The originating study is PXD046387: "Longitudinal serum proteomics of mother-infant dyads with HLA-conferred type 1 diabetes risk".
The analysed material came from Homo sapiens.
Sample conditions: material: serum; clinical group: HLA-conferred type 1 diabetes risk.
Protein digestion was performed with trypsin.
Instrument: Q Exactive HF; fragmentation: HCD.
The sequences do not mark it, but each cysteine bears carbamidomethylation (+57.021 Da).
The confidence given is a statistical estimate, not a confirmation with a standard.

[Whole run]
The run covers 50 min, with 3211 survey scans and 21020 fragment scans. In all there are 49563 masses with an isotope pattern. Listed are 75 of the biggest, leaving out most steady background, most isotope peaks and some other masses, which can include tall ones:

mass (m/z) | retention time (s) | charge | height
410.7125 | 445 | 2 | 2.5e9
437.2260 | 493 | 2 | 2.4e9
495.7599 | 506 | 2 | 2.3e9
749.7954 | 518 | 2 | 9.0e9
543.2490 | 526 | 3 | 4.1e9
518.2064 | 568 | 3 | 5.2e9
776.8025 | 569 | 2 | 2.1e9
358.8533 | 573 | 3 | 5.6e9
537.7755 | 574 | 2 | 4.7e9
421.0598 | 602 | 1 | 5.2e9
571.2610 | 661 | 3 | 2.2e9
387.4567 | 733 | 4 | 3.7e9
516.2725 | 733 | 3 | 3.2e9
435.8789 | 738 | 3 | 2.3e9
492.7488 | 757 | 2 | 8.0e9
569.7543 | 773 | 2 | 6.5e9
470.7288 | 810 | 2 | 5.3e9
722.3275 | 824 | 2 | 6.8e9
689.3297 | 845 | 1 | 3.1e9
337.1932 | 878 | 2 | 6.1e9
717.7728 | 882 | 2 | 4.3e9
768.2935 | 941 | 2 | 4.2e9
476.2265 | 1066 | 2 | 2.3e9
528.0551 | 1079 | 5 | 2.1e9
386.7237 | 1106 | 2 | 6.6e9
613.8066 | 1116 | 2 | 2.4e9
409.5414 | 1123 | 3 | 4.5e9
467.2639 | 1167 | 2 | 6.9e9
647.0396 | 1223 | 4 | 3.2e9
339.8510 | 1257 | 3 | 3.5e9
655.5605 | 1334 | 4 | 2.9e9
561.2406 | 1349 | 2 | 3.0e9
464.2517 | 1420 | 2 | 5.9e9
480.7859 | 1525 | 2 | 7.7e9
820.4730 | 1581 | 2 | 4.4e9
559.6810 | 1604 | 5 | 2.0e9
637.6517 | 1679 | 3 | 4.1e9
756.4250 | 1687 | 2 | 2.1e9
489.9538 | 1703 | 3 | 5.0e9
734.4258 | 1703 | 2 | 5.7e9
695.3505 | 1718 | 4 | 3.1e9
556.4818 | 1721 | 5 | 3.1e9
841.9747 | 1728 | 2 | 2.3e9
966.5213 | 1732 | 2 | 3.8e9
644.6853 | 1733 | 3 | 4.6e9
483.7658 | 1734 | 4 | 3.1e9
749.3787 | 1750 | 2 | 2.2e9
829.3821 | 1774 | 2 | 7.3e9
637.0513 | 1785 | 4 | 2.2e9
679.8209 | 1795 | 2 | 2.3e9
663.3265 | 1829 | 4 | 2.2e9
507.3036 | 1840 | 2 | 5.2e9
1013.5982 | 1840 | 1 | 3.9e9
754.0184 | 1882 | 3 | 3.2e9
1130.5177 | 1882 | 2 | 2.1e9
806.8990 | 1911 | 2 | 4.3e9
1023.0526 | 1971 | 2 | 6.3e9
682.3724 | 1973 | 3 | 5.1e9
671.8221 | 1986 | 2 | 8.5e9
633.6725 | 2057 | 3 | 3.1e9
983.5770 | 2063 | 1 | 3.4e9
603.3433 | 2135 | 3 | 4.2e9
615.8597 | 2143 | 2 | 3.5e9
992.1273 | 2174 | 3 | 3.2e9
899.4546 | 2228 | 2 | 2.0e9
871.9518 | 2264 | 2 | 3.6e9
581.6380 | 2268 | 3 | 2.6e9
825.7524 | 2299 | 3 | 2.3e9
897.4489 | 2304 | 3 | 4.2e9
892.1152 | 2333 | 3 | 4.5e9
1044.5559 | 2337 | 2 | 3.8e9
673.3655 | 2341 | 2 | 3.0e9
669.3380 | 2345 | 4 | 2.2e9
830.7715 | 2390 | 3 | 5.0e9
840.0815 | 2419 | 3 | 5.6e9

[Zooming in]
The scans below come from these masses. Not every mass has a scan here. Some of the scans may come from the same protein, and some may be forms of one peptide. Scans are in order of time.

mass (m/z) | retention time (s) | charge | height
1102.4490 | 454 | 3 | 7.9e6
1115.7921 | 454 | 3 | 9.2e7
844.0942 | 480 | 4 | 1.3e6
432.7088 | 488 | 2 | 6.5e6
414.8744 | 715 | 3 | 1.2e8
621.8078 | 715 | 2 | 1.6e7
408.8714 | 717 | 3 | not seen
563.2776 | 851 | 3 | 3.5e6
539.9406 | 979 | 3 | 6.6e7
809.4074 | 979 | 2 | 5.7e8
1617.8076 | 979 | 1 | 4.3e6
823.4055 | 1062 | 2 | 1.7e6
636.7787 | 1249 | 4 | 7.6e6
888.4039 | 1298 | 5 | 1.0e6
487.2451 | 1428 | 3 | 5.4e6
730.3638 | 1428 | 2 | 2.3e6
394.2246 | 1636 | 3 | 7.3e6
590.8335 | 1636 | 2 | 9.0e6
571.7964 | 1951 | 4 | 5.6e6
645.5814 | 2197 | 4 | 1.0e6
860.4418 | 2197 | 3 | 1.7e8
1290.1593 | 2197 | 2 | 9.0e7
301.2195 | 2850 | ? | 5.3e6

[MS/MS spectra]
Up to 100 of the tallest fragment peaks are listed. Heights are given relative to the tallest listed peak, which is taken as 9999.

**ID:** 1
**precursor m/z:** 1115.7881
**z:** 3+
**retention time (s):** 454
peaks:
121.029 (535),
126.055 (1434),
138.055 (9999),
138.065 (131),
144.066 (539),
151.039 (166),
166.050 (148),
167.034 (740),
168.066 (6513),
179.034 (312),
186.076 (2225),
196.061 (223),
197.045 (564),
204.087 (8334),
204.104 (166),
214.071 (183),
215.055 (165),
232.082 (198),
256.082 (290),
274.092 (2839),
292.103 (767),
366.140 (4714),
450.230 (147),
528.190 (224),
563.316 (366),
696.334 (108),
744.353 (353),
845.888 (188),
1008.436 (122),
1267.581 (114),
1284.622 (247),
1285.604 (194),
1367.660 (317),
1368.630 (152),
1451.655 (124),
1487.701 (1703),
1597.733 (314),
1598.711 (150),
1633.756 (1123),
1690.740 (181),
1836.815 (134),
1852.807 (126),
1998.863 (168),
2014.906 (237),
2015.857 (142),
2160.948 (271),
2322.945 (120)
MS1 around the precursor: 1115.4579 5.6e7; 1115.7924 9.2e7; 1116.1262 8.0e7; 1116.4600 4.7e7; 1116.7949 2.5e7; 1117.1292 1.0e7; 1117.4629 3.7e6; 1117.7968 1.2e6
Possible peptides:
1. YKN[Glycan:HexNAc4Hex5Fuc1NeuAc1]NSDISSTR with an M+1 precursor (90%)
Source protein: Immunoglobulin heavy constant mu (IGHM, P01871)
Assigned peaks: 450.230: y4, 563.316: y5, 138.055: ox HexNAc fragment, 144.066: ox HexNAc fragment, 168.066: ox HexNAc-2H2O, 186.076: ox HexNAc-H2O, 204.087: ox HexNAc, 274.092: ox NeuAc-H2O, 292.103: ox NeuAc, 366.140: ox HexHexNAc, 528.190: ox Hex2HexNAc, 744.353: Y1 2+, 845.888: Y2 2+, 1284.622: Y0, 1487.701: Y1, 1633.756: Y1+Fuc, 1836.815: Y2+Fuc, 1852.807: Y3, 2014.906: Y4

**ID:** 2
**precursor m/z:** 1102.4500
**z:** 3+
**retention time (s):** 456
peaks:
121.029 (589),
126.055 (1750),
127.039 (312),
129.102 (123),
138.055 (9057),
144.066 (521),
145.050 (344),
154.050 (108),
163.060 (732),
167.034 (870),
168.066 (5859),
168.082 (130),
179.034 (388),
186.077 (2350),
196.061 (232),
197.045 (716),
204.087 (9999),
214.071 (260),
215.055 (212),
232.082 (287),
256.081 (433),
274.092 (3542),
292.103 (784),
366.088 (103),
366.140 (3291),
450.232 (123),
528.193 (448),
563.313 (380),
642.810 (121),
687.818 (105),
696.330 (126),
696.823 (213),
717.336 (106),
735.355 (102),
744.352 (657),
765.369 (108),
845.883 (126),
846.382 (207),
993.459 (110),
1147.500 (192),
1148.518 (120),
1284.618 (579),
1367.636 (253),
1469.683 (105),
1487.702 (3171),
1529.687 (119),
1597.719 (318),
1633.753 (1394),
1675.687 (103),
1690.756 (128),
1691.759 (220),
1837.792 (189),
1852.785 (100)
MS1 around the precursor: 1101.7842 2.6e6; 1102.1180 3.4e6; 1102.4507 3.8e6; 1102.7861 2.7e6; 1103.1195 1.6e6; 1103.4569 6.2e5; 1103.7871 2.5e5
Possible peptides:
1. YKN[Glycan:HexNAc3Hex6Fuc1NeuAc1]NSDISSTR with an M+2 precursor (90%)
Source protein: Immunoglobulin heavy constant mu (IGHM, P01871)
Assigned peaks: 450.232: y4, 563.313: y5, 765.369: y7, 993.459: y9, 138.055: ox HexNAc fragment, 144.066: ox HexNAc fragment, 168.066: ox HexNAc-2H2O, 186.077: ox HexNAc-H2O, 204.087: ox HexNAc, 274.092: ox NeuAc-H2O, 292.103: ox NeuAc, 366.140: ox HexHexNAc, 528.193: ox Hex2HexNAc, 642.810: Y0 2+, 744.352: Y1 2+, 845.883: Y2 2+, 1284.618: Y0, 1487.702: Y1, 1633.753: Y1+Fuc, 1690.756: Y2, 846.382: Y2 2+ 13C, 1691.759: Y2 13C

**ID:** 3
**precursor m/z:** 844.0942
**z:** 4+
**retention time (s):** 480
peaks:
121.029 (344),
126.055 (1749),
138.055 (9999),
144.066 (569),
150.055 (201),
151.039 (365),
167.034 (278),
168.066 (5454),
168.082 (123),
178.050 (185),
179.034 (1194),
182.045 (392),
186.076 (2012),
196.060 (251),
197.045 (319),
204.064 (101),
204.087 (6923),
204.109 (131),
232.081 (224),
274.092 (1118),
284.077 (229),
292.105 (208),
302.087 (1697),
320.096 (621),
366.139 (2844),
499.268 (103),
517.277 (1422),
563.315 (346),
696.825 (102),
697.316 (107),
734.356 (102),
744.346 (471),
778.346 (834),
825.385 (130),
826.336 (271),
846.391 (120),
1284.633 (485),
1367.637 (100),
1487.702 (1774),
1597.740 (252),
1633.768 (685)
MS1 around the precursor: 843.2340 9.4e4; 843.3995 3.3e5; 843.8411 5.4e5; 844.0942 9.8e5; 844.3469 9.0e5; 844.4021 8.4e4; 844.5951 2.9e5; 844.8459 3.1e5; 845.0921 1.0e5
Possible peptides: not identified

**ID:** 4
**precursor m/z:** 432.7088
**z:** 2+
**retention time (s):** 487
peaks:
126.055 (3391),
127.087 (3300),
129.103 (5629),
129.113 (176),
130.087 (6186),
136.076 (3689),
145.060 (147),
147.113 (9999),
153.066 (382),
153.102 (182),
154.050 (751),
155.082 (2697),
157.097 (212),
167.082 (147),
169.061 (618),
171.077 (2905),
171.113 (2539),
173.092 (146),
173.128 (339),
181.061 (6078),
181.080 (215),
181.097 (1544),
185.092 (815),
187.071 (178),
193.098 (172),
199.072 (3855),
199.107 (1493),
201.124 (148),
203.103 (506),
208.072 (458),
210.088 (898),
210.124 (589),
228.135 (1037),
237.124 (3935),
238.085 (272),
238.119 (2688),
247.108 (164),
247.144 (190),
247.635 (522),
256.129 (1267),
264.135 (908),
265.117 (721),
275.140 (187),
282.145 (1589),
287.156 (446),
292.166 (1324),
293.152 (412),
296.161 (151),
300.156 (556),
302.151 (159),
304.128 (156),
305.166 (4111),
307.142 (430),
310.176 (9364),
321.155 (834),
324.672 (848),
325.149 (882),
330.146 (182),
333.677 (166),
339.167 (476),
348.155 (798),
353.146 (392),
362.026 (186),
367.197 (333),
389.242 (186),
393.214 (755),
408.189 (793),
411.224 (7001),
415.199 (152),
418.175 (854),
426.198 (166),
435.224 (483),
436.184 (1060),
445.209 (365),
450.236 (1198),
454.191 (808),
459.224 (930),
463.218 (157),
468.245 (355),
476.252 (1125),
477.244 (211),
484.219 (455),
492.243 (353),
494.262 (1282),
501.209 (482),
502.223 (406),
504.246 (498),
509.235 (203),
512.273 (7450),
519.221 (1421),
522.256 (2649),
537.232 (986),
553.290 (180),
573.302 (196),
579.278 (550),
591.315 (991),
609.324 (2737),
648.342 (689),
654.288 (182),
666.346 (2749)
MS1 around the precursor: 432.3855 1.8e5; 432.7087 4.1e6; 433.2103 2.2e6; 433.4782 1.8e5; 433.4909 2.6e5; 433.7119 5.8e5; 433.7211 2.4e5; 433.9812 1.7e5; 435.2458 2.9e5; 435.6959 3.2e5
Possible peptides:
1. ES[Dehydrated]GPTTYK (45%)
2. E[Dehydrated]SGPTTYK (45%)
Source protein: Immunoglobulin heavy constant mu (IGHM, P01871) (or a close relative)
Assigned peaks, assuming the first: 147.113: y1, 310.176: y2, 411.224: y3, 512.273: y4, 609.324: y5, 305.166: y5 2+, 666.346: y6, 333.677: y6 2+, 199.072: b2, 353.146: b4, 454.191: b5, 129.103: y1-H2O, 130.087: y1-NH3, 292.166: y2-H2O, 293.152: y2-NH3, 393.214: y3-H2O, 494.262: y4-H2O, 247.635: y4-H2O 2+, 591.315: y5-H2O, 296.161: y5-H2O 2+, 648.342: y6-H2O, 324.672: y6-H2O 2+, 181.061: b2-H2O, 238.085: b3-H2O, 436.184: b5-H2O, 537.232: b6-H2O, 171.077: a2, 325.149: a4, 426.198: a5, 127.087: GP-CO internal, 155.082: GP internal, 171.113: PT-CO internal, 181.097: PT-H2O internal, 185.092: TT-H2O internal, 199.107: PT internal, 203.103: TT internal, 237.124: TY-CO internal, 238.119: GPT-H2O internal, 247.108: TY-H2O internal, 256.129: GPT internal, 265.117: TY internal, 282.145: PTT-H2O internal, 300.156: PTT internal, 463.218: PTTY internal, 136.076: Y immonium

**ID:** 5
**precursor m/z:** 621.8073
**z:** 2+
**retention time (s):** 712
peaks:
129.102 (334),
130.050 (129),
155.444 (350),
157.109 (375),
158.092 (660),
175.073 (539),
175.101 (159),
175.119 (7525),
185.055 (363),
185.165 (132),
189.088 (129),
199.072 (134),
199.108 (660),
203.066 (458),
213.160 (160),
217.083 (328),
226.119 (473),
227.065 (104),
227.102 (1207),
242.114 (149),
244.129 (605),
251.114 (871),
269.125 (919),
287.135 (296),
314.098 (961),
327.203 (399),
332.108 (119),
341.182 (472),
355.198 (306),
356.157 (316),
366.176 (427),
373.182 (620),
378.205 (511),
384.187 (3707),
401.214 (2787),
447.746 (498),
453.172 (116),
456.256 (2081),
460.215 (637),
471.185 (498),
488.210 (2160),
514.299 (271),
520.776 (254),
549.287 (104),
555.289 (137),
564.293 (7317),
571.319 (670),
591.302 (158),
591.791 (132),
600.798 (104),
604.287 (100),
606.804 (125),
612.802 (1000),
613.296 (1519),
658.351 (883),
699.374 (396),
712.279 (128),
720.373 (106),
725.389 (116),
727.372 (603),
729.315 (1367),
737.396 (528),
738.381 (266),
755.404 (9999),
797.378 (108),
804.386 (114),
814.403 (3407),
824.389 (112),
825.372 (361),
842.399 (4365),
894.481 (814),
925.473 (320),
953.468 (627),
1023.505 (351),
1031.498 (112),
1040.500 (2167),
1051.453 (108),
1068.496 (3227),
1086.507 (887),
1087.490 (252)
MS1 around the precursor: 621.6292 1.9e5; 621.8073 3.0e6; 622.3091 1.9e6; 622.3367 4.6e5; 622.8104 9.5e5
Possible peptides:
1. DSERPSGIPER (99%)
Source protein: Immunoglobulin lambda variable 3-27 (IGLV3-27, P01718) (or a close relative)
Assigned peaks: 175.119: y1, 401.214: y3, 514.299: y4, 571.319: y5, 658.351: y6, 755.404: y7, 378.205: y7 2+, 456.256: y8 2+, 520.776: y9 2+, 564.293: y10 2+, 203.066: b2, 332.108: b3, 488.210: b4, 729.315: b7, 842.399: b8, 1068.496: b10, 157.109: y1-H2O, 158.092: y1-NH3, 287.135: y2-NH3, 384.187: y3-NH3, 737.396: y7-H2O, 738.381: y7-NH3, 894.481: y8-NH3, 447.746: y8-NH3 2+, 555.289: y10-H2O 2+, 185.055: b2-H2O, 314.098: b3-H2O, 471.185: b4-NH3, 356.157: b7-H2O 2+, 824.389: b8-H2O, 825.372: b8-NH3, 175.073: a2, 460.215: a4, 814.403: a8, 1040.500: a10, 612.802: precursor-H2O 2+, 613.296: precursor-NH3 2+, 189.088: SE-CO internal, 199.072: SE-H2O internal, 199.108: PE-CO internal, 217.083: SE internal, 227.102: PE internal, 242.114: PSG internal, 355.198: PSGI internal, 373.182: SER internal

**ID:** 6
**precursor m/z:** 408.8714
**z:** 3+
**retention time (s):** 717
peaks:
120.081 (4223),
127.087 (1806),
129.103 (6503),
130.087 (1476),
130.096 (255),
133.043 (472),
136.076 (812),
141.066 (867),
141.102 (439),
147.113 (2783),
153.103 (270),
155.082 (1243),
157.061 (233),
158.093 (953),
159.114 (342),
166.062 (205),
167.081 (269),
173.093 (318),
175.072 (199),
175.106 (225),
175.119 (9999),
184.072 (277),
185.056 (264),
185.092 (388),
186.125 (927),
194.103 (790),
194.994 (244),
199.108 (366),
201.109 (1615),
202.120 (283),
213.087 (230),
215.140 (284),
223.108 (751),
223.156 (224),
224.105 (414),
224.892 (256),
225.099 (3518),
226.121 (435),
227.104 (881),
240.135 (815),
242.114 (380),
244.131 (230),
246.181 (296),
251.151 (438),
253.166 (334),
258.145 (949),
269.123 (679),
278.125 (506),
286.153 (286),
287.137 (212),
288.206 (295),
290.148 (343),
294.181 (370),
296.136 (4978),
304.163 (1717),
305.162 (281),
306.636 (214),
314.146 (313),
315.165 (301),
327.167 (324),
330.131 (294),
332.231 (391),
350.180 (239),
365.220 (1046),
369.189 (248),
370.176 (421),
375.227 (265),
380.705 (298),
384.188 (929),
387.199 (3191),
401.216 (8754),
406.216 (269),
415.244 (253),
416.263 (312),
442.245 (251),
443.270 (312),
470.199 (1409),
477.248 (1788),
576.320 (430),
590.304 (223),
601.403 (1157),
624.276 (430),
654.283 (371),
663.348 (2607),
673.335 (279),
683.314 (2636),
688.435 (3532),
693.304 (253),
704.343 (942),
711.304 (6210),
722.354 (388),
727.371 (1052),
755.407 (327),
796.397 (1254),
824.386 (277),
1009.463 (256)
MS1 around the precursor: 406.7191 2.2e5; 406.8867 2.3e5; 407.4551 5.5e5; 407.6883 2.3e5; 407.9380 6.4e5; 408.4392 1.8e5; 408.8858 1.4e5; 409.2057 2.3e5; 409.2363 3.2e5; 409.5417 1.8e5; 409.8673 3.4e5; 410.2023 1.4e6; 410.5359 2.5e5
Relative to scan 5, this peptide measures about 18.01 Da lighter. Recurring here: scan 5's y1, y3 and y7. Moved by the same mass: scan 5's b2 to 185.056, b4 to 470.199, b7 to 711.304, b8 to 824.386.
Possible peptides:
1. D[Dehydrated]SERPSGIPER (50%)
2. DS[Dehydrated]ERPSGIPER (20%)
3. DSE[Dehydrated]RPSGIPER (15%)
Source protein: Immunoglobulin lambda variable 3-27 (IGLV3-27, P01718) (or a close relative)
Assigned peaks, assuming the first: 175.119: y1, 304.163: y2, 401.216: y3, 201.109: y3 2+, 755.407: y7, 185.056: b2, 470.199: b4, 654.283: b6, 711.304: b7, 824.386: b8, 158.093: y1-NH3, 286.153: y2-H2O, 287.137: y2-NH3, 384.188: y3-NH3, 693.304: b7-H2O, 157.061: a2, 683.314: a7, 796.397: a8, 224.105: PSG-H2O internal, 240.135: SGI-H2O internal, 242.114: PSG internal, 258.145: SGI internal

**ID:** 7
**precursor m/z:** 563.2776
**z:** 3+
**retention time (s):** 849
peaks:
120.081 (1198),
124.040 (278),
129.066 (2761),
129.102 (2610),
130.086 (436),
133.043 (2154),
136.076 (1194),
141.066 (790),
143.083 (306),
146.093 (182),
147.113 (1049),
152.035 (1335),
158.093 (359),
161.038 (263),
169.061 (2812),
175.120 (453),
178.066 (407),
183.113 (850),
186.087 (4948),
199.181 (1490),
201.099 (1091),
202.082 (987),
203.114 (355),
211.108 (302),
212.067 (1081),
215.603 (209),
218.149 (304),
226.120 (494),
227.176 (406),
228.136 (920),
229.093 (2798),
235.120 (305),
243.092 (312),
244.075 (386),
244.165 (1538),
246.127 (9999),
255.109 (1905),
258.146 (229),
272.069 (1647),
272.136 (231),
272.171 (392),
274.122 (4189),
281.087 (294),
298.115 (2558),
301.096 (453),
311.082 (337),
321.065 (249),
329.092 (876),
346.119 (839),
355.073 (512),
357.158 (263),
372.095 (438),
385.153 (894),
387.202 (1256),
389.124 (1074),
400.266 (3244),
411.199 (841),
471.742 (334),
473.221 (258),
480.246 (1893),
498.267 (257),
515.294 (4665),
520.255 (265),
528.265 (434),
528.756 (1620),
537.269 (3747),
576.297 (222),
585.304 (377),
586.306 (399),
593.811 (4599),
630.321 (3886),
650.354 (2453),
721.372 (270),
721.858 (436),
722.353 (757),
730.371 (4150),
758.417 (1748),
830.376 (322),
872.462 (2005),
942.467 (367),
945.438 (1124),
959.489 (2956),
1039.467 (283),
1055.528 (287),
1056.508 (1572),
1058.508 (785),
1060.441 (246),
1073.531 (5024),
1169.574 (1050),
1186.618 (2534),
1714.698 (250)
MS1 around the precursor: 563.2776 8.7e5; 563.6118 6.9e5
Possible peptides:
1. [Carbamyl]-GQCIINSNKDDRPK (60%)
Source protein: Afamin (AFM, P43652), if the peptide is right
Assigned peaks: 147.113: y1, 244.165: y2, 400.266: y3, 515.294: y4, 630.321: y5, 758.417: y6, 872.462: y7, 959.489: y8, 480.246: y8 2+, 1073.531: y9, 537.269: y9 2+, 1186.618: y10, 593.811: y10 2+, 650.354: y11 2+, 730.371: y12 2+, 229.093: b2, 389.124: b3, 1058.508: b9, 129.102: y1-H2O, 130.086: y1-NH3, 498.267: y4-NH3, 942.467: y8-NH3, 471.742: y8-NH3 2+, 1055.528: y9-H2O, 1056.508: y9-NH3, 528.265: y9-H2O 2+, 528.756: y9-NH3 2+, 585.304: y10-NH3 2+, 721.372: y12-H2O 2+, 721.858: y12-NH3 2+, 212.067: b2-NH3, 372.095: b3-NH3, 201.099: a2, 199.181: II-CO internal, 202.082: NS internal, 227.176: II internal, 228.136: IN internal, 246.127: CI-CO internal, 272.136: DR internal, 274.122: CI internal, 133.043: C(cam) immonium

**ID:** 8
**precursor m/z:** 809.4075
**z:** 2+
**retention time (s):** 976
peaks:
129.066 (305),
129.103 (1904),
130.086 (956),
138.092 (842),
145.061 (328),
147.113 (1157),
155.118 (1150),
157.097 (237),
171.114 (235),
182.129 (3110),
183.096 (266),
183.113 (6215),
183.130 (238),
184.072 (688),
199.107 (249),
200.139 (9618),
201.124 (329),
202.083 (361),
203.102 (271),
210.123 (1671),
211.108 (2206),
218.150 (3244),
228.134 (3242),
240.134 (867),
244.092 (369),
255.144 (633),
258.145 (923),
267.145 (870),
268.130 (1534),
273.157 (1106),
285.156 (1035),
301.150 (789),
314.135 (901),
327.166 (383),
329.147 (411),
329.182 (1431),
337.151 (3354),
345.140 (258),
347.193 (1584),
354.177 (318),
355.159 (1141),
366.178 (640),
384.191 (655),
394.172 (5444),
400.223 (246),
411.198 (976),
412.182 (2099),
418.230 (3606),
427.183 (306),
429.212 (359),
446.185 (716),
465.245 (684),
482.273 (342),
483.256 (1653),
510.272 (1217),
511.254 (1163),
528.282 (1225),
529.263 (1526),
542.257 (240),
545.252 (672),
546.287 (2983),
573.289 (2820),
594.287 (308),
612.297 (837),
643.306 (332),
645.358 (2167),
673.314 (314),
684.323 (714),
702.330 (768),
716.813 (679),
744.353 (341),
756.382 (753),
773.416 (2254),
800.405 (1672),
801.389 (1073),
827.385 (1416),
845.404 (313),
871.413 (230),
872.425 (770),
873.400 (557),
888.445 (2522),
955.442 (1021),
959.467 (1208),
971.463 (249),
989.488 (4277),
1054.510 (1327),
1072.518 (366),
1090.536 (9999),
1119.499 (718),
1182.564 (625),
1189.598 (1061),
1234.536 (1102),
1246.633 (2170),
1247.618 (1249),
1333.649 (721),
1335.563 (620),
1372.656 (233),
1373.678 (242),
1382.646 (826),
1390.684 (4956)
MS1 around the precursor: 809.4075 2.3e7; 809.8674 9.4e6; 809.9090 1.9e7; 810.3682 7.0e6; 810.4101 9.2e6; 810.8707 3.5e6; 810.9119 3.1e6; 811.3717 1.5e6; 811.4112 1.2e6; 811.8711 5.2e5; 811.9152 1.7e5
Possible peptides:
1. QVGSGVTTDQVQAEAK (99%)
Source protein: Immunoglobulin heavy constant mu (IGHM, P01871) (or a close relative)
Assigned peaks: 147.113: y1, 218.150: y2, 347.193: y3, 418.230: y4, 546.287: y5, 645.358: y6, 773.416: y7, 888.445: y8, 989.488: y9, 1090.536: y10, 1189.598: y11, 1246.633: y12, 1333.649: y13, 1390.684: y14, 228.134: b2, 285.156: b3, 429.212: b5, 528.282: b6, 845.404: b9, 1072.518: b11, 129.103: y1-H2O, 130.086: y1-NH3, 201.124: y2-NH3, 329.182: y3-H2O, 400.223: y4-H2O, 529.263: y5-NH3, 756.382: y7-NH3, 871.413: y8-NH3, 1372.656: y14-H2O, 210.123: b2-H2O, 211.108: b2-NH3, 267.145: b3-H2O, 268.130: b3-NH3, 354.177: b4-H2O, 355.159: b4-NH3, 411.198: b5-H2O, 412.182: b5-NH3, 510.272: b6-H2O, 511.254: b6-NH3, 612.297: b7-NH3, 827.385: b9-H2O, 955.442: b10-H2O, 1054.510: b11-H2O, 1182.564: b12-H2O, 1382.646: b14-H2O, 200.139: a2, 800.405: precursor-H2O 2+, 145.061: GS internal, 157.097: VG internal, 184.072: GSG-H2O internal, 202.083: GSG internal, 203.102: TT internal, 240.134: GVT-H2O internal, 244.092: DQ internal, 258.145: GVT internal, 301.150: VGSG internal, 329.147: QAE internal, 345.140: TDQ internal, 446.185: TTDQ internal

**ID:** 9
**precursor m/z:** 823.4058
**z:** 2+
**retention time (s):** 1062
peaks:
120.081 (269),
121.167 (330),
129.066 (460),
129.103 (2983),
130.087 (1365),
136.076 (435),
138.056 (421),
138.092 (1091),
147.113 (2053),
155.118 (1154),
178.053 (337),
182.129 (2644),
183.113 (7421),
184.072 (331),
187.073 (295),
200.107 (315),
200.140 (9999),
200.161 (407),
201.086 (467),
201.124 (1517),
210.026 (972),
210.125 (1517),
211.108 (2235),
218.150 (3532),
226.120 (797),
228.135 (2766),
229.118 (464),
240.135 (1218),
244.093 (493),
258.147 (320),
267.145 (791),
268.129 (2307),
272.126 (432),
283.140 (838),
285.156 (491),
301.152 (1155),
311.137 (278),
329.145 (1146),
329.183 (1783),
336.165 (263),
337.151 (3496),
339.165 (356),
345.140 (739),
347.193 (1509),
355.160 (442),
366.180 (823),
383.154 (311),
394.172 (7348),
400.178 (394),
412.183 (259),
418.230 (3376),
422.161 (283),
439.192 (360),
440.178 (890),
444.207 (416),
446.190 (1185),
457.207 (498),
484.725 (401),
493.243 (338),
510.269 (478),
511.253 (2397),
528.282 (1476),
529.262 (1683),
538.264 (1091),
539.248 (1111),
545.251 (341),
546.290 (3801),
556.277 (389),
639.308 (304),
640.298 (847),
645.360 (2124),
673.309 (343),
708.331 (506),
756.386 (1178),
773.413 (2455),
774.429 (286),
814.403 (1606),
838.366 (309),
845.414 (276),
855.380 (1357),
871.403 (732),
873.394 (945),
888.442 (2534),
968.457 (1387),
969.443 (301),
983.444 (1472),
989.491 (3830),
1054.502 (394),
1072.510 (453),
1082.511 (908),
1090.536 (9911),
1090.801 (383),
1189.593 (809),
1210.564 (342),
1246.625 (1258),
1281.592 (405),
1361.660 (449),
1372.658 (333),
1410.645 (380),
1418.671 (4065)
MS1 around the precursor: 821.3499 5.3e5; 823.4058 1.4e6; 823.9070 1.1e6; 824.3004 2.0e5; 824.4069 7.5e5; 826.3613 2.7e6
Against scan 8, this peptide measures about 28.00 Da heavier. Shared peaks include scan 8's y5, y6, y7, y8, y9, y10, y11 and y12. Moved by the same mass: scan 8's b5 to 457.207, b6 to 556.277, b9 to 873.394, y13 to 1361.660, y14 to 1418.671.
Possible peptides:
1. QVGS[Formyl]GVTTDQVQAEAK (90%)
Source protein: Immunoglobulin heavy constant mu (IGHM, P01871) (or a close relative)
Assigned peaks: 147.113: y1, 218.150: y2, 347.193: y3, 418.230: y4, 546.290: y5, 645.360: y6, 773.413: y7, 888.442: y8, 989.491: y9, 1090.536: y10, 1189.593: y11, 1246.625: y12, 1361.660: y13, 1418.671: y14, 228.135: b2, 285.156: b3, 400.178: b4, 457.207: b5, 556.277: b6, 873.394: b9, 129.103: y1-H2O, 130.087: y1-NH3, 201.124: y2-NH3, 329.183: y3-H2O, 528.282: y5-H2O, 529.262: y5-NH3, 756.386: y7-NH3, 210.125: b2-H2O, 211.108: b2-NH3, 267.145: b3-H2O, 268.129: b3-NH3, 383.154: b4-NH3, 439.192: b5-H2O, 440.178: b5-NH3, 538.264: b6-H2O, 539.248: b6-NH3, 639.308: b7-H2O, 640.298: b7-NH3, 855.380: b9-H2O, 983.444: b10-H2O, 1082.511: b11-H2O, 1210.564: b12-H2O, 1281.592: b13-H2O, 1410.645: b14-H2O, 200.140: a2, 814.403: precursor-H2O 2+, 201.086: AE internal, 240.135: GVT-H2O internal, 244.093: DQ internal, 258.147: GVT internal, 272.126: VGS[Formyl] internal, 311.137: QAE-H2O internal, 329.145: QAE internal, 345.140: TDQ internal, 444.207: TDQV internal, 446.190: TTDQ internal

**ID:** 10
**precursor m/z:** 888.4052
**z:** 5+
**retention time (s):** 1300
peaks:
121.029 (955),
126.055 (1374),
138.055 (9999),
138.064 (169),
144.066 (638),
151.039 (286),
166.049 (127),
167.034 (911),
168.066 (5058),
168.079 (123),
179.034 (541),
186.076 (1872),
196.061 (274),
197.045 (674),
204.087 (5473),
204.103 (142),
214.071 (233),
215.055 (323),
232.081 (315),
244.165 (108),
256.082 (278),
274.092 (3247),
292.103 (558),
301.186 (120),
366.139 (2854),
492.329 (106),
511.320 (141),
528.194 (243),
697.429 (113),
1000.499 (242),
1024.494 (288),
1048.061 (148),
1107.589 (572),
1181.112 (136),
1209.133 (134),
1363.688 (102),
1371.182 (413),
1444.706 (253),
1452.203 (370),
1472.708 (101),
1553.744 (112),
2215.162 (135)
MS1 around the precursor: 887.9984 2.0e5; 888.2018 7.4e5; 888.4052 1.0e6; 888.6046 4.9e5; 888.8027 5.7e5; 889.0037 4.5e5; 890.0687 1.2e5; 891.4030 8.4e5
Possible peptides:
1. KLHINHNNLTESVGPLPK with an N-glycan of about 2426 Da, composition not settled, taking the precursor as the M+1 isotope peak (90%)
Source protein: Lumican (LUM, P51884)
Assigned peaks: 244.165: y2, 511.320: y5, 697.429: y7, 492.329: b4, 138.055: ox HexNAc fragment, 144.066: ox HexNAc fragment, 168.066: ox HexNAc-2H2O, 186.076: ox HexNAc-H2O, 204.087: ox HexNAc, 366.139: ox HexHexNAc, 528.194: ox Hex2HexNAc, 1107.589: Y1 2+, 1209.133: Y2 2+, 1371.182: Y4 2+, 1452.203: Y5 2+

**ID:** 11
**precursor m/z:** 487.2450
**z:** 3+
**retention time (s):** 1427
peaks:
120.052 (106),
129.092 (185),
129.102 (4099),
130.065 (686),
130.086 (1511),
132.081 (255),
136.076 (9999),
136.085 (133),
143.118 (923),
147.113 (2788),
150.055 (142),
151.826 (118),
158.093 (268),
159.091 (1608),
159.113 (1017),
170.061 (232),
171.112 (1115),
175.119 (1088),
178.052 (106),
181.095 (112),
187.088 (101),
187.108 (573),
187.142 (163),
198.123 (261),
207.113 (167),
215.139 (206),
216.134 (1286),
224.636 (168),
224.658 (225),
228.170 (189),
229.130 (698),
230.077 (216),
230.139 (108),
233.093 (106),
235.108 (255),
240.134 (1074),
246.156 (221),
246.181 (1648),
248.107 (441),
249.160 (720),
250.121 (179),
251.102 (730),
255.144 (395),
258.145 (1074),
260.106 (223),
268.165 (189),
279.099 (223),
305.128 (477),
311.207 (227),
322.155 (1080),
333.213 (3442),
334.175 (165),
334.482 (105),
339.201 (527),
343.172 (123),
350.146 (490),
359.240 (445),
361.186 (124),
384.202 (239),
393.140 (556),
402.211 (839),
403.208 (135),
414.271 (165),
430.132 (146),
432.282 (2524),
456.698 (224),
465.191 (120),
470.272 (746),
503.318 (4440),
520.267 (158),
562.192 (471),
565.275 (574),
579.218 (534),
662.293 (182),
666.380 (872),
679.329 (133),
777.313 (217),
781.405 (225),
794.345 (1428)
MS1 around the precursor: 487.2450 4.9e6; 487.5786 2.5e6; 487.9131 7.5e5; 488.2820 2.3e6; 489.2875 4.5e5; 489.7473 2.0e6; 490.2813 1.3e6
Possible peptides:
1. SKWYNDYAVSVK (99%)
Source protein: Immunoglobulin heavy variable 6-1 (IGHV6-1, A0A0B4J1U7)
Assigned peaks: 147.113: y1, 246.181: y2, 333.213: y3, 432.282: y4, 503.318: y5, 666.380: y6, 781.405: y7, 216.134: b2, 402.211: b3, 565.275: b4, 794.345: b6, 129.102: y1-H2O, 130.086: y1-NH3, 228.170: y2-H2O, 414.271: y4-H2O, 198.123: b2-H2O, 384.202: b3-H2O, 662.293: b5-NH3, 777.313: b6-NH3, 143.118: AV-CO internal, 159.113: VS-CO internal, 171.112: AV internal, 187.108: VS internal, 207.113: YA-CO internal, 230.077: ND internal, 235.108: YA internal, 240.134: AVS-H2O internal, 251.102: DY-CO internal, 258.145: AVS internal, 279.099: DY internal, 334.175: YAV internal, 393.140: YND internal, 579.218: WYND internal, 136.076: Y immonium, 159.091: W immonium

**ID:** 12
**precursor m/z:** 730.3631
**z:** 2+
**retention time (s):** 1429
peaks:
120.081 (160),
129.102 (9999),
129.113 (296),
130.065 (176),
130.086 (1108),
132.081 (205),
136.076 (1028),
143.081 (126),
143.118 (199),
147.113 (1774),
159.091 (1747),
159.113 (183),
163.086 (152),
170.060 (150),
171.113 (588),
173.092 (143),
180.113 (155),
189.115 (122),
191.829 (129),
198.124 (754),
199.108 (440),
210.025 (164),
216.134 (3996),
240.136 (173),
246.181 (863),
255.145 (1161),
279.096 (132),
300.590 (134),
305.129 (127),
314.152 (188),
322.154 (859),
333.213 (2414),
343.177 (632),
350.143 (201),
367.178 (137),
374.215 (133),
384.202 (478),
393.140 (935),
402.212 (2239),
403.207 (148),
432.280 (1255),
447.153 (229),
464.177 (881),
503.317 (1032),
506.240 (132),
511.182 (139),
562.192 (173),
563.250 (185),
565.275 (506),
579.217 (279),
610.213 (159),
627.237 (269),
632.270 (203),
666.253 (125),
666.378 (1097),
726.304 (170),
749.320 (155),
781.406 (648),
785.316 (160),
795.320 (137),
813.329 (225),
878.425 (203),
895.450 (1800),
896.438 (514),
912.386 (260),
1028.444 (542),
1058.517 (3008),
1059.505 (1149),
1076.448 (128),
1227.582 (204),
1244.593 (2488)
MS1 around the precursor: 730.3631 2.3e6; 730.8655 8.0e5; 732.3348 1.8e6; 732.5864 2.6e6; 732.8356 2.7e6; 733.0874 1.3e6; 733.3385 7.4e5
The same neutral mass as scan 11, at another charge and at about the same time. The peaks in common include scan 11's b4, y1, y2, y3, y4, y5, y6 and y7.
Possible peptides:
1. SKWYNDYAVSVK (99%)
Source protein: Immunoglobulin heavy variable 6-1 (IGHV6-1, A0A0B4J1U7)
Assigned peaks: 147.113: y1, 246.181: y2, 333.213: y3, 432.280: y4, 503.317: y5, 666.378: y6, 781.406: y7, 895.450: y8, 1058.517: y9, 1244.593: y10, 216.134: b2, 402.212: b3, 565.275: b4, 1028.444: b8, 129.102: y1-H2O, 130.086: y1-NH3, 878.425: y8-NH3, 198.124: b2-H2O, 199.108: b2-NH3, 384.202: b3-H2O, 374.215: a3, 143.118: AV-CO internal, 171.113: AV internal, 279.096: DY internal, 393.140: YND internal, 464.177: NDYA internal, 579.217: WYND internal, 136.076: Y immonium, 159.091: W immonium

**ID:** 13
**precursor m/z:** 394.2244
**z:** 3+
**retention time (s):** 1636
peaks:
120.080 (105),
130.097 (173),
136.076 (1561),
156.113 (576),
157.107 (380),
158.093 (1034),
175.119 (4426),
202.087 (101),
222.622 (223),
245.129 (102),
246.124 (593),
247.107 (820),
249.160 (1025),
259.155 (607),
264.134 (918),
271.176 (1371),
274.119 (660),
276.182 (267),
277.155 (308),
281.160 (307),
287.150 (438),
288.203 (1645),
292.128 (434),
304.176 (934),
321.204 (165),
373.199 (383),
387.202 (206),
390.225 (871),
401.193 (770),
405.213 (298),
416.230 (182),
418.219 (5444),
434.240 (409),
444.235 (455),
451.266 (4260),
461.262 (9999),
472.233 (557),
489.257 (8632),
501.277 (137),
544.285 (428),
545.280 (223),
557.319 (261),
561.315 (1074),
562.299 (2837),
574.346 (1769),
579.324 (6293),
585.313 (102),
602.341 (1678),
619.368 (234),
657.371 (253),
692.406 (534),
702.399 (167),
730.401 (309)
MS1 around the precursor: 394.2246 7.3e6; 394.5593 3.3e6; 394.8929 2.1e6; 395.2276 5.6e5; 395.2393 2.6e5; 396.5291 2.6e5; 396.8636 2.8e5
Possible peptides:
1. RFNALQYLR (99%)
Source protein: Lumican (LUM, P51884)
Assigned peaks: 175.119: y1, 288.203: y2, 451.266: y3, 579.324: y4, 692.406: y5, 304.176: b2, 418.219: b3, 489.257: b4, 245.129: b4 2+, 602.341: b5, 730.401: b6, 157.107: y1-H2O, 158.093: y1-NH3, 271.176: y2-NH3, 434.240: y3-NH3, 561.315: y4-H2O, 562.299: y4-NH3, 287.150: b2-NH3, 401.193: b3-NH3, 472.233: b4-NH3, 585.313: b5-NH3, 276.182: a2, 390.225: a3, 461.262: a4, 574.346: a5, 249.160: YL-CO internal, 264.134: QY-CO internal, 277.155: YL internal, 292.128: QY internal, 405.213: LQY internal, 120.080: F immonium, 136.076: Y immonium

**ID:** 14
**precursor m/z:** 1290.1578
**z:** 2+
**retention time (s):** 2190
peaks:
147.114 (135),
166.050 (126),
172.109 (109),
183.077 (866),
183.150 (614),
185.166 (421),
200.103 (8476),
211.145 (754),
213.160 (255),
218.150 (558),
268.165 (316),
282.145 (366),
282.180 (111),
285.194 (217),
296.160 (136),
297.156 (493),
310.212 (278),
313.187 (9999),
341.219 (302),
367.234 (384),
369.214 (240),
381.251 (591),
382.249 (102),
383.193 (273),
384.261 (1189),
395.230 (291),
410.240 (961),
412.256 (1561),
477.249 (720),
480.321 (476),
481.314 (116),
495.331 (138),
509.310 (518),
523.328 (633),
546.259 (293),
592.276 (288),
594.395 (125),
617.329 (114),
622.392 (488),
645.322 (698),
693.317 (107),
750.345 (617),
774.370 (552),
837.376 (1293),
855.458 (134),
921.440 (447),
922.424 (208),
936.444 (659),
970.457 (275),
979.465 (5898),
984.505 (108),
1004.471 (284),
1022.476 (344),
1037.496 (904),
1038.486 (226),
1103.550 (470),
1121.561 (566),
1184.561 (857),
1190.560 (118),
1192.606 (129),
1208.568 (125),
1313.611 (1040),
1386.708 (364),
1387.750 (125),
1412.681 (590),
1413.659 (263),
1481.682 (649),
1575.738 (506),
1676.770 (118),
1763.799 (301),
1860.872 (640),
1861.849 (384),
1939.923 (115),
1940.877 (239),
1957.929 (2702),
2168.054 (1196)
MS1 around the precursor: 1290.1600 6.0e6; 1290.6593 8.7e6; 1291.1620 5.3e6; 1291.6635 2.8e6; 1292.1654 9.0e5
Possible peptides:
1. AQLVPLPPSTYVEFTVSGTDCVAK (99%)
Source protein: Alpha-2-HS-glycoprotein (AHSG, P02765)
Assigned peaks: 147.114: y1, 218.150: y2, 477.249: y4, 592.276: y5, 693.317: y6, 750.345: y7, 837.376: y8, 936.444: y9, 1037.496: y10, 1184.561: y11, 1313.611: y12, 1412.681: y13, 1575.738: y14, 1676.770: y15, 1763.799: y16, 1860.872: y17, 1957.929: y18, 979.465: y18 2+, 2168.054: y20, 200.103: b2, 313.187: b3, 412.256: b4, 509.310: b5, 622.392: b6, 922.424: y17-NH3 2+, 1939.923: y18-H2O, 1940.877: y18-NH3, 970.457: y18-H2O 2+, 183.077: b2-NH3, 296.160: b3-NH3, 395.230: b4-NH3, 172.109: a2, 285.194: a3, 384.261: a4, 481.314: a5, 594.395: a6, 183.150: PL-CO internal, 185.166: LV-CO internal, 211.145: PL internal, 213.160: LV internal, 282.145: PPS internal, 310.212: LVP internal, 341.219: QLV internal, 383.193: PPST internal, 546.259: PPSTY internal, 645.322: PPSTYV internal

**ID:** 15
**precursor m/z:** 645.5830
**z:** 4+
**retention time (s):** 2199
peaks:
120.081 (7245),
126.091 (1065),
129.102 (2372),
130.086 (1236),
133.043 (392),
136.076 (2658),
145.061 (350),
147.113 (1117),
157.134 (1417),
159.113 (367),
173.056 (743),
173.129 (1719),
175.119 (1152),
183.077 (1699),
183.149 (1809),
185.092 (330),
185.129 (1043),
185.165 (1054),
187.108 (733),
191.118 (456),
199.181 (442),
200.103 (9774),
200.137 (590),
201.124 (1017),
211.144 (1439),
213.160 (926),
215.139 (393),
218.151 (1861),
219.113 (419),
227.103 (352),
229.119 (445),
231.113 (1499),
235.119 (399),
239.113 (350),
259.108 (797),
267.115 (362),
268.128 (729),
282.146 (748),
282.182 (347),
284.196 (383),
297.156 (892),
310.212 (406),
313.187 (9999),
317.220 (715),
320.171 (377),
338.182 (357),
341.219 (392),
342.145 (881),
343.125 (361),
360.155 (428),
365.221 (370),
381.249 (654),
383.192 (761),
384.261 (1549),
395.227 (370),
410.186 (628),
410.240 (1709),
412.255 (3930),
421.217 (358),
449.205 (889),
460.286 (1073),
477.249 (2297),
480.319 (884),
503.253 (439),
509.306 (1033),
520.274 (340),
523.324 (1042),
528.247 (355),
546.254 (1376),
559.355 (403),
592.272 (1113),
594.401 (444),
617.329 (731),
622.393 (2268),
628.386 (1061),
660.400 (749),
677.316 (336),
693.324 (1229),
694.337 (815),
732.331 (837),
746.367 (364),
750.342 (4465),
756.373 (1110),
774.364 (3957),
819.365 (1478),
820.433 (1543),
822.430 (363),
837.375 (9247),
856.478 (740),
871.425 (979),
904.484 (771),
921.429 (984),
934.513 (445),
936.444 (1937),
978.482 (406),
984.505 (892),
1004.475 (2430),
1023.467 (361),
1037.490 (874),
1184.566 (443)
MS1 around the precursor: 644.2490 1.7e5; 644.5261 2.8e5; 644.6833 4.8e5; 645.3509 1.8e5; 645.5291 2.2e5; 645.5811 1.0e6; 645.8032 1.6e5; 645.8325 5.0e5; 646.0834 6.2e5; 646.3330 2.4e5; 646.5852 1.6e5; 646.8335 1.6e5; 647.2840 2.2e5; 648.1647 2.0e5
Same neutral mass as scan 14, in a different charge state and at about the same time. Shared peaks include that scan's y4, y5, y6, y7, y8, y9, y10 and y11.
Possible peptides:
1. AQLVPLPPSTYVEFTVSGTDCVAK (99%)
Source protein: Alpha-2-HS-glycoprotein (AHSG, P02765)
Assigned peaks: 147.113: y1, 218.151: y2, 317.220: y3, 159.113: y3 2+, 477.249: y4, 592.272: y5, 693.324: y6, 750.342: y7, 837.375: y8, 936.444: y9, 1037.490: y10, 1184.566: y11, 200.103: b2, 313.187: b3, 412.255: b4, 509.306: b5, 622.393: b6, 129.102: y1-H2O, 130.086: y1-NH3, 200.137: y2-H2O, 201.124: y2-NH3, 732.331: y7-H2O, 819.365: y8-H2O, 410.186: y8-H2O 2+, 183.077: b2-NH3, 395.227: b4-NH3, 384.261: a4, 594.401: a6, 145.061: SG internal, 183.149: PL-CO internal, 185.092: PS internal, 185.165: LV-CO internal, 187.108: VS internal, 211.144: PL internal, 213.160: LV internal, 229.119: VE internal, 282.146: PPS internal, 310.212: LVP internal, 341.219: QLV internal, 383.192: PPST internal, 449.205: PSTY internal, 546.254: PPSTY internal, 677.316: PSTYVE internal, 120.081: F immonium, 133.043: C(cam) immonium, 136.076: Y immonium

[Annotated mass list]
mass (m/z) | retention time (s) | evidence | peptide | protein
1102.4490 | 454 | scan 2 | YKN[Glycan:HexNAc3Hex6Fuc1NeuAc1]NSDISSTR with an M+2 precursor | IGHM
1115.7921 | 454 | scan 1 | YKN[Glycan:HexNAc4Hex5Fuc1NeuAc1]NSDISSTR with an M+1 precursor | IGHM
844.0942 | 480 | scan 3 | unlabelled | -
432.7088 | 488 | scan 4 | ES[Dehydrated]GPTTYK (site uncertain) | IGHM (or a close relative)
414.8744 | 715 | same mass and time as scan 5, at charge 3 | DSERPSGIPER | IGLV3-27 (or a close relative)
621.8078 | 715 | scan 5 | DSERPSGIPER | IGLV3-27 (or a close relative)
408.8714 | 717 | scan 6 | D[Dehydrated]SERPSGIPER (site uncertain) | IGLV3-27 (or a close relative)
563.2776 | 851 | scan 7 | [Carbamyl]-GQCIINSNKDDRPK (uncertain) | AFM, if the peptide is right
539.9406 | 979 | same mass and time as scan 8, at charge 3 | QVGSGVTTDQVQAEAK | IGHM (or a close relative)
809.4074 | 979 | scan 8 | QVGSGVTTDQVQAEAK | IGHM (or a close relative)
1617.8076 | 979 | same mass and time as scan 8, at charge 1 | QVGSGVTTDQVQAEAK | IGHM (or a close relative)
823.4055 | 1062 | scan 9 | QVGS[Formyl]GVTTDQVQAEAK | IGHM (or a close relative)
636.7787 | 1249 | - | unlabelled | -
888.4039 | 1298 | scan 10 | KLHINHNNLTESVGPLPK with an N-glycan of about 2426 Da, composition not settled, taking the precursor as the M+1 isotope peak | LUM
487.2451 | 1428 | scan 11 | SKWYNDYAVSVK | IGHV6-1
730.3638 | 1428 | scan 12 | SKWYNDYAVSVK | IGHV6-1
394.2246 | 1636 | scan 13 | RFNALQYLR | LUM
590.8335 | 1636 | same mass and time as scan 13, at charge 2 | RFNALQYLR | LUM
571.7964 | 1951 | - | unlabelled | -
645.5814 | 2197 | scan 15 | AQLVPLPPSTYVEFTVSGTDCVAK | AHSG
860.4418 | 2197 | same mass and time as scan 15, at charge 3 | AQLVPLPPSTYVEFTVSGTDCVAK | AHSG
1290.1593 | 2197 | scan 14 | AQLVPLPPSTYVEFTVSGTDCVAK | AHSG
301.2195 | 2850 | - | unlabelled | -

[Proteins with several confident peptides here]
- Scans 1, 2, 4, 8 and 9: 3 peptides of Immunoglobulin heavy constant mu (IGHM, P01871). These scans cover residues 44-54 and 154-177 of its 474 residues. 2 of the peptides could also come from a close relative.
- Scans 10 and 13: 2 peptides of Lumican (LUM, P51884). These scans cover residues 120-137 and 227-235 of its 338 residues.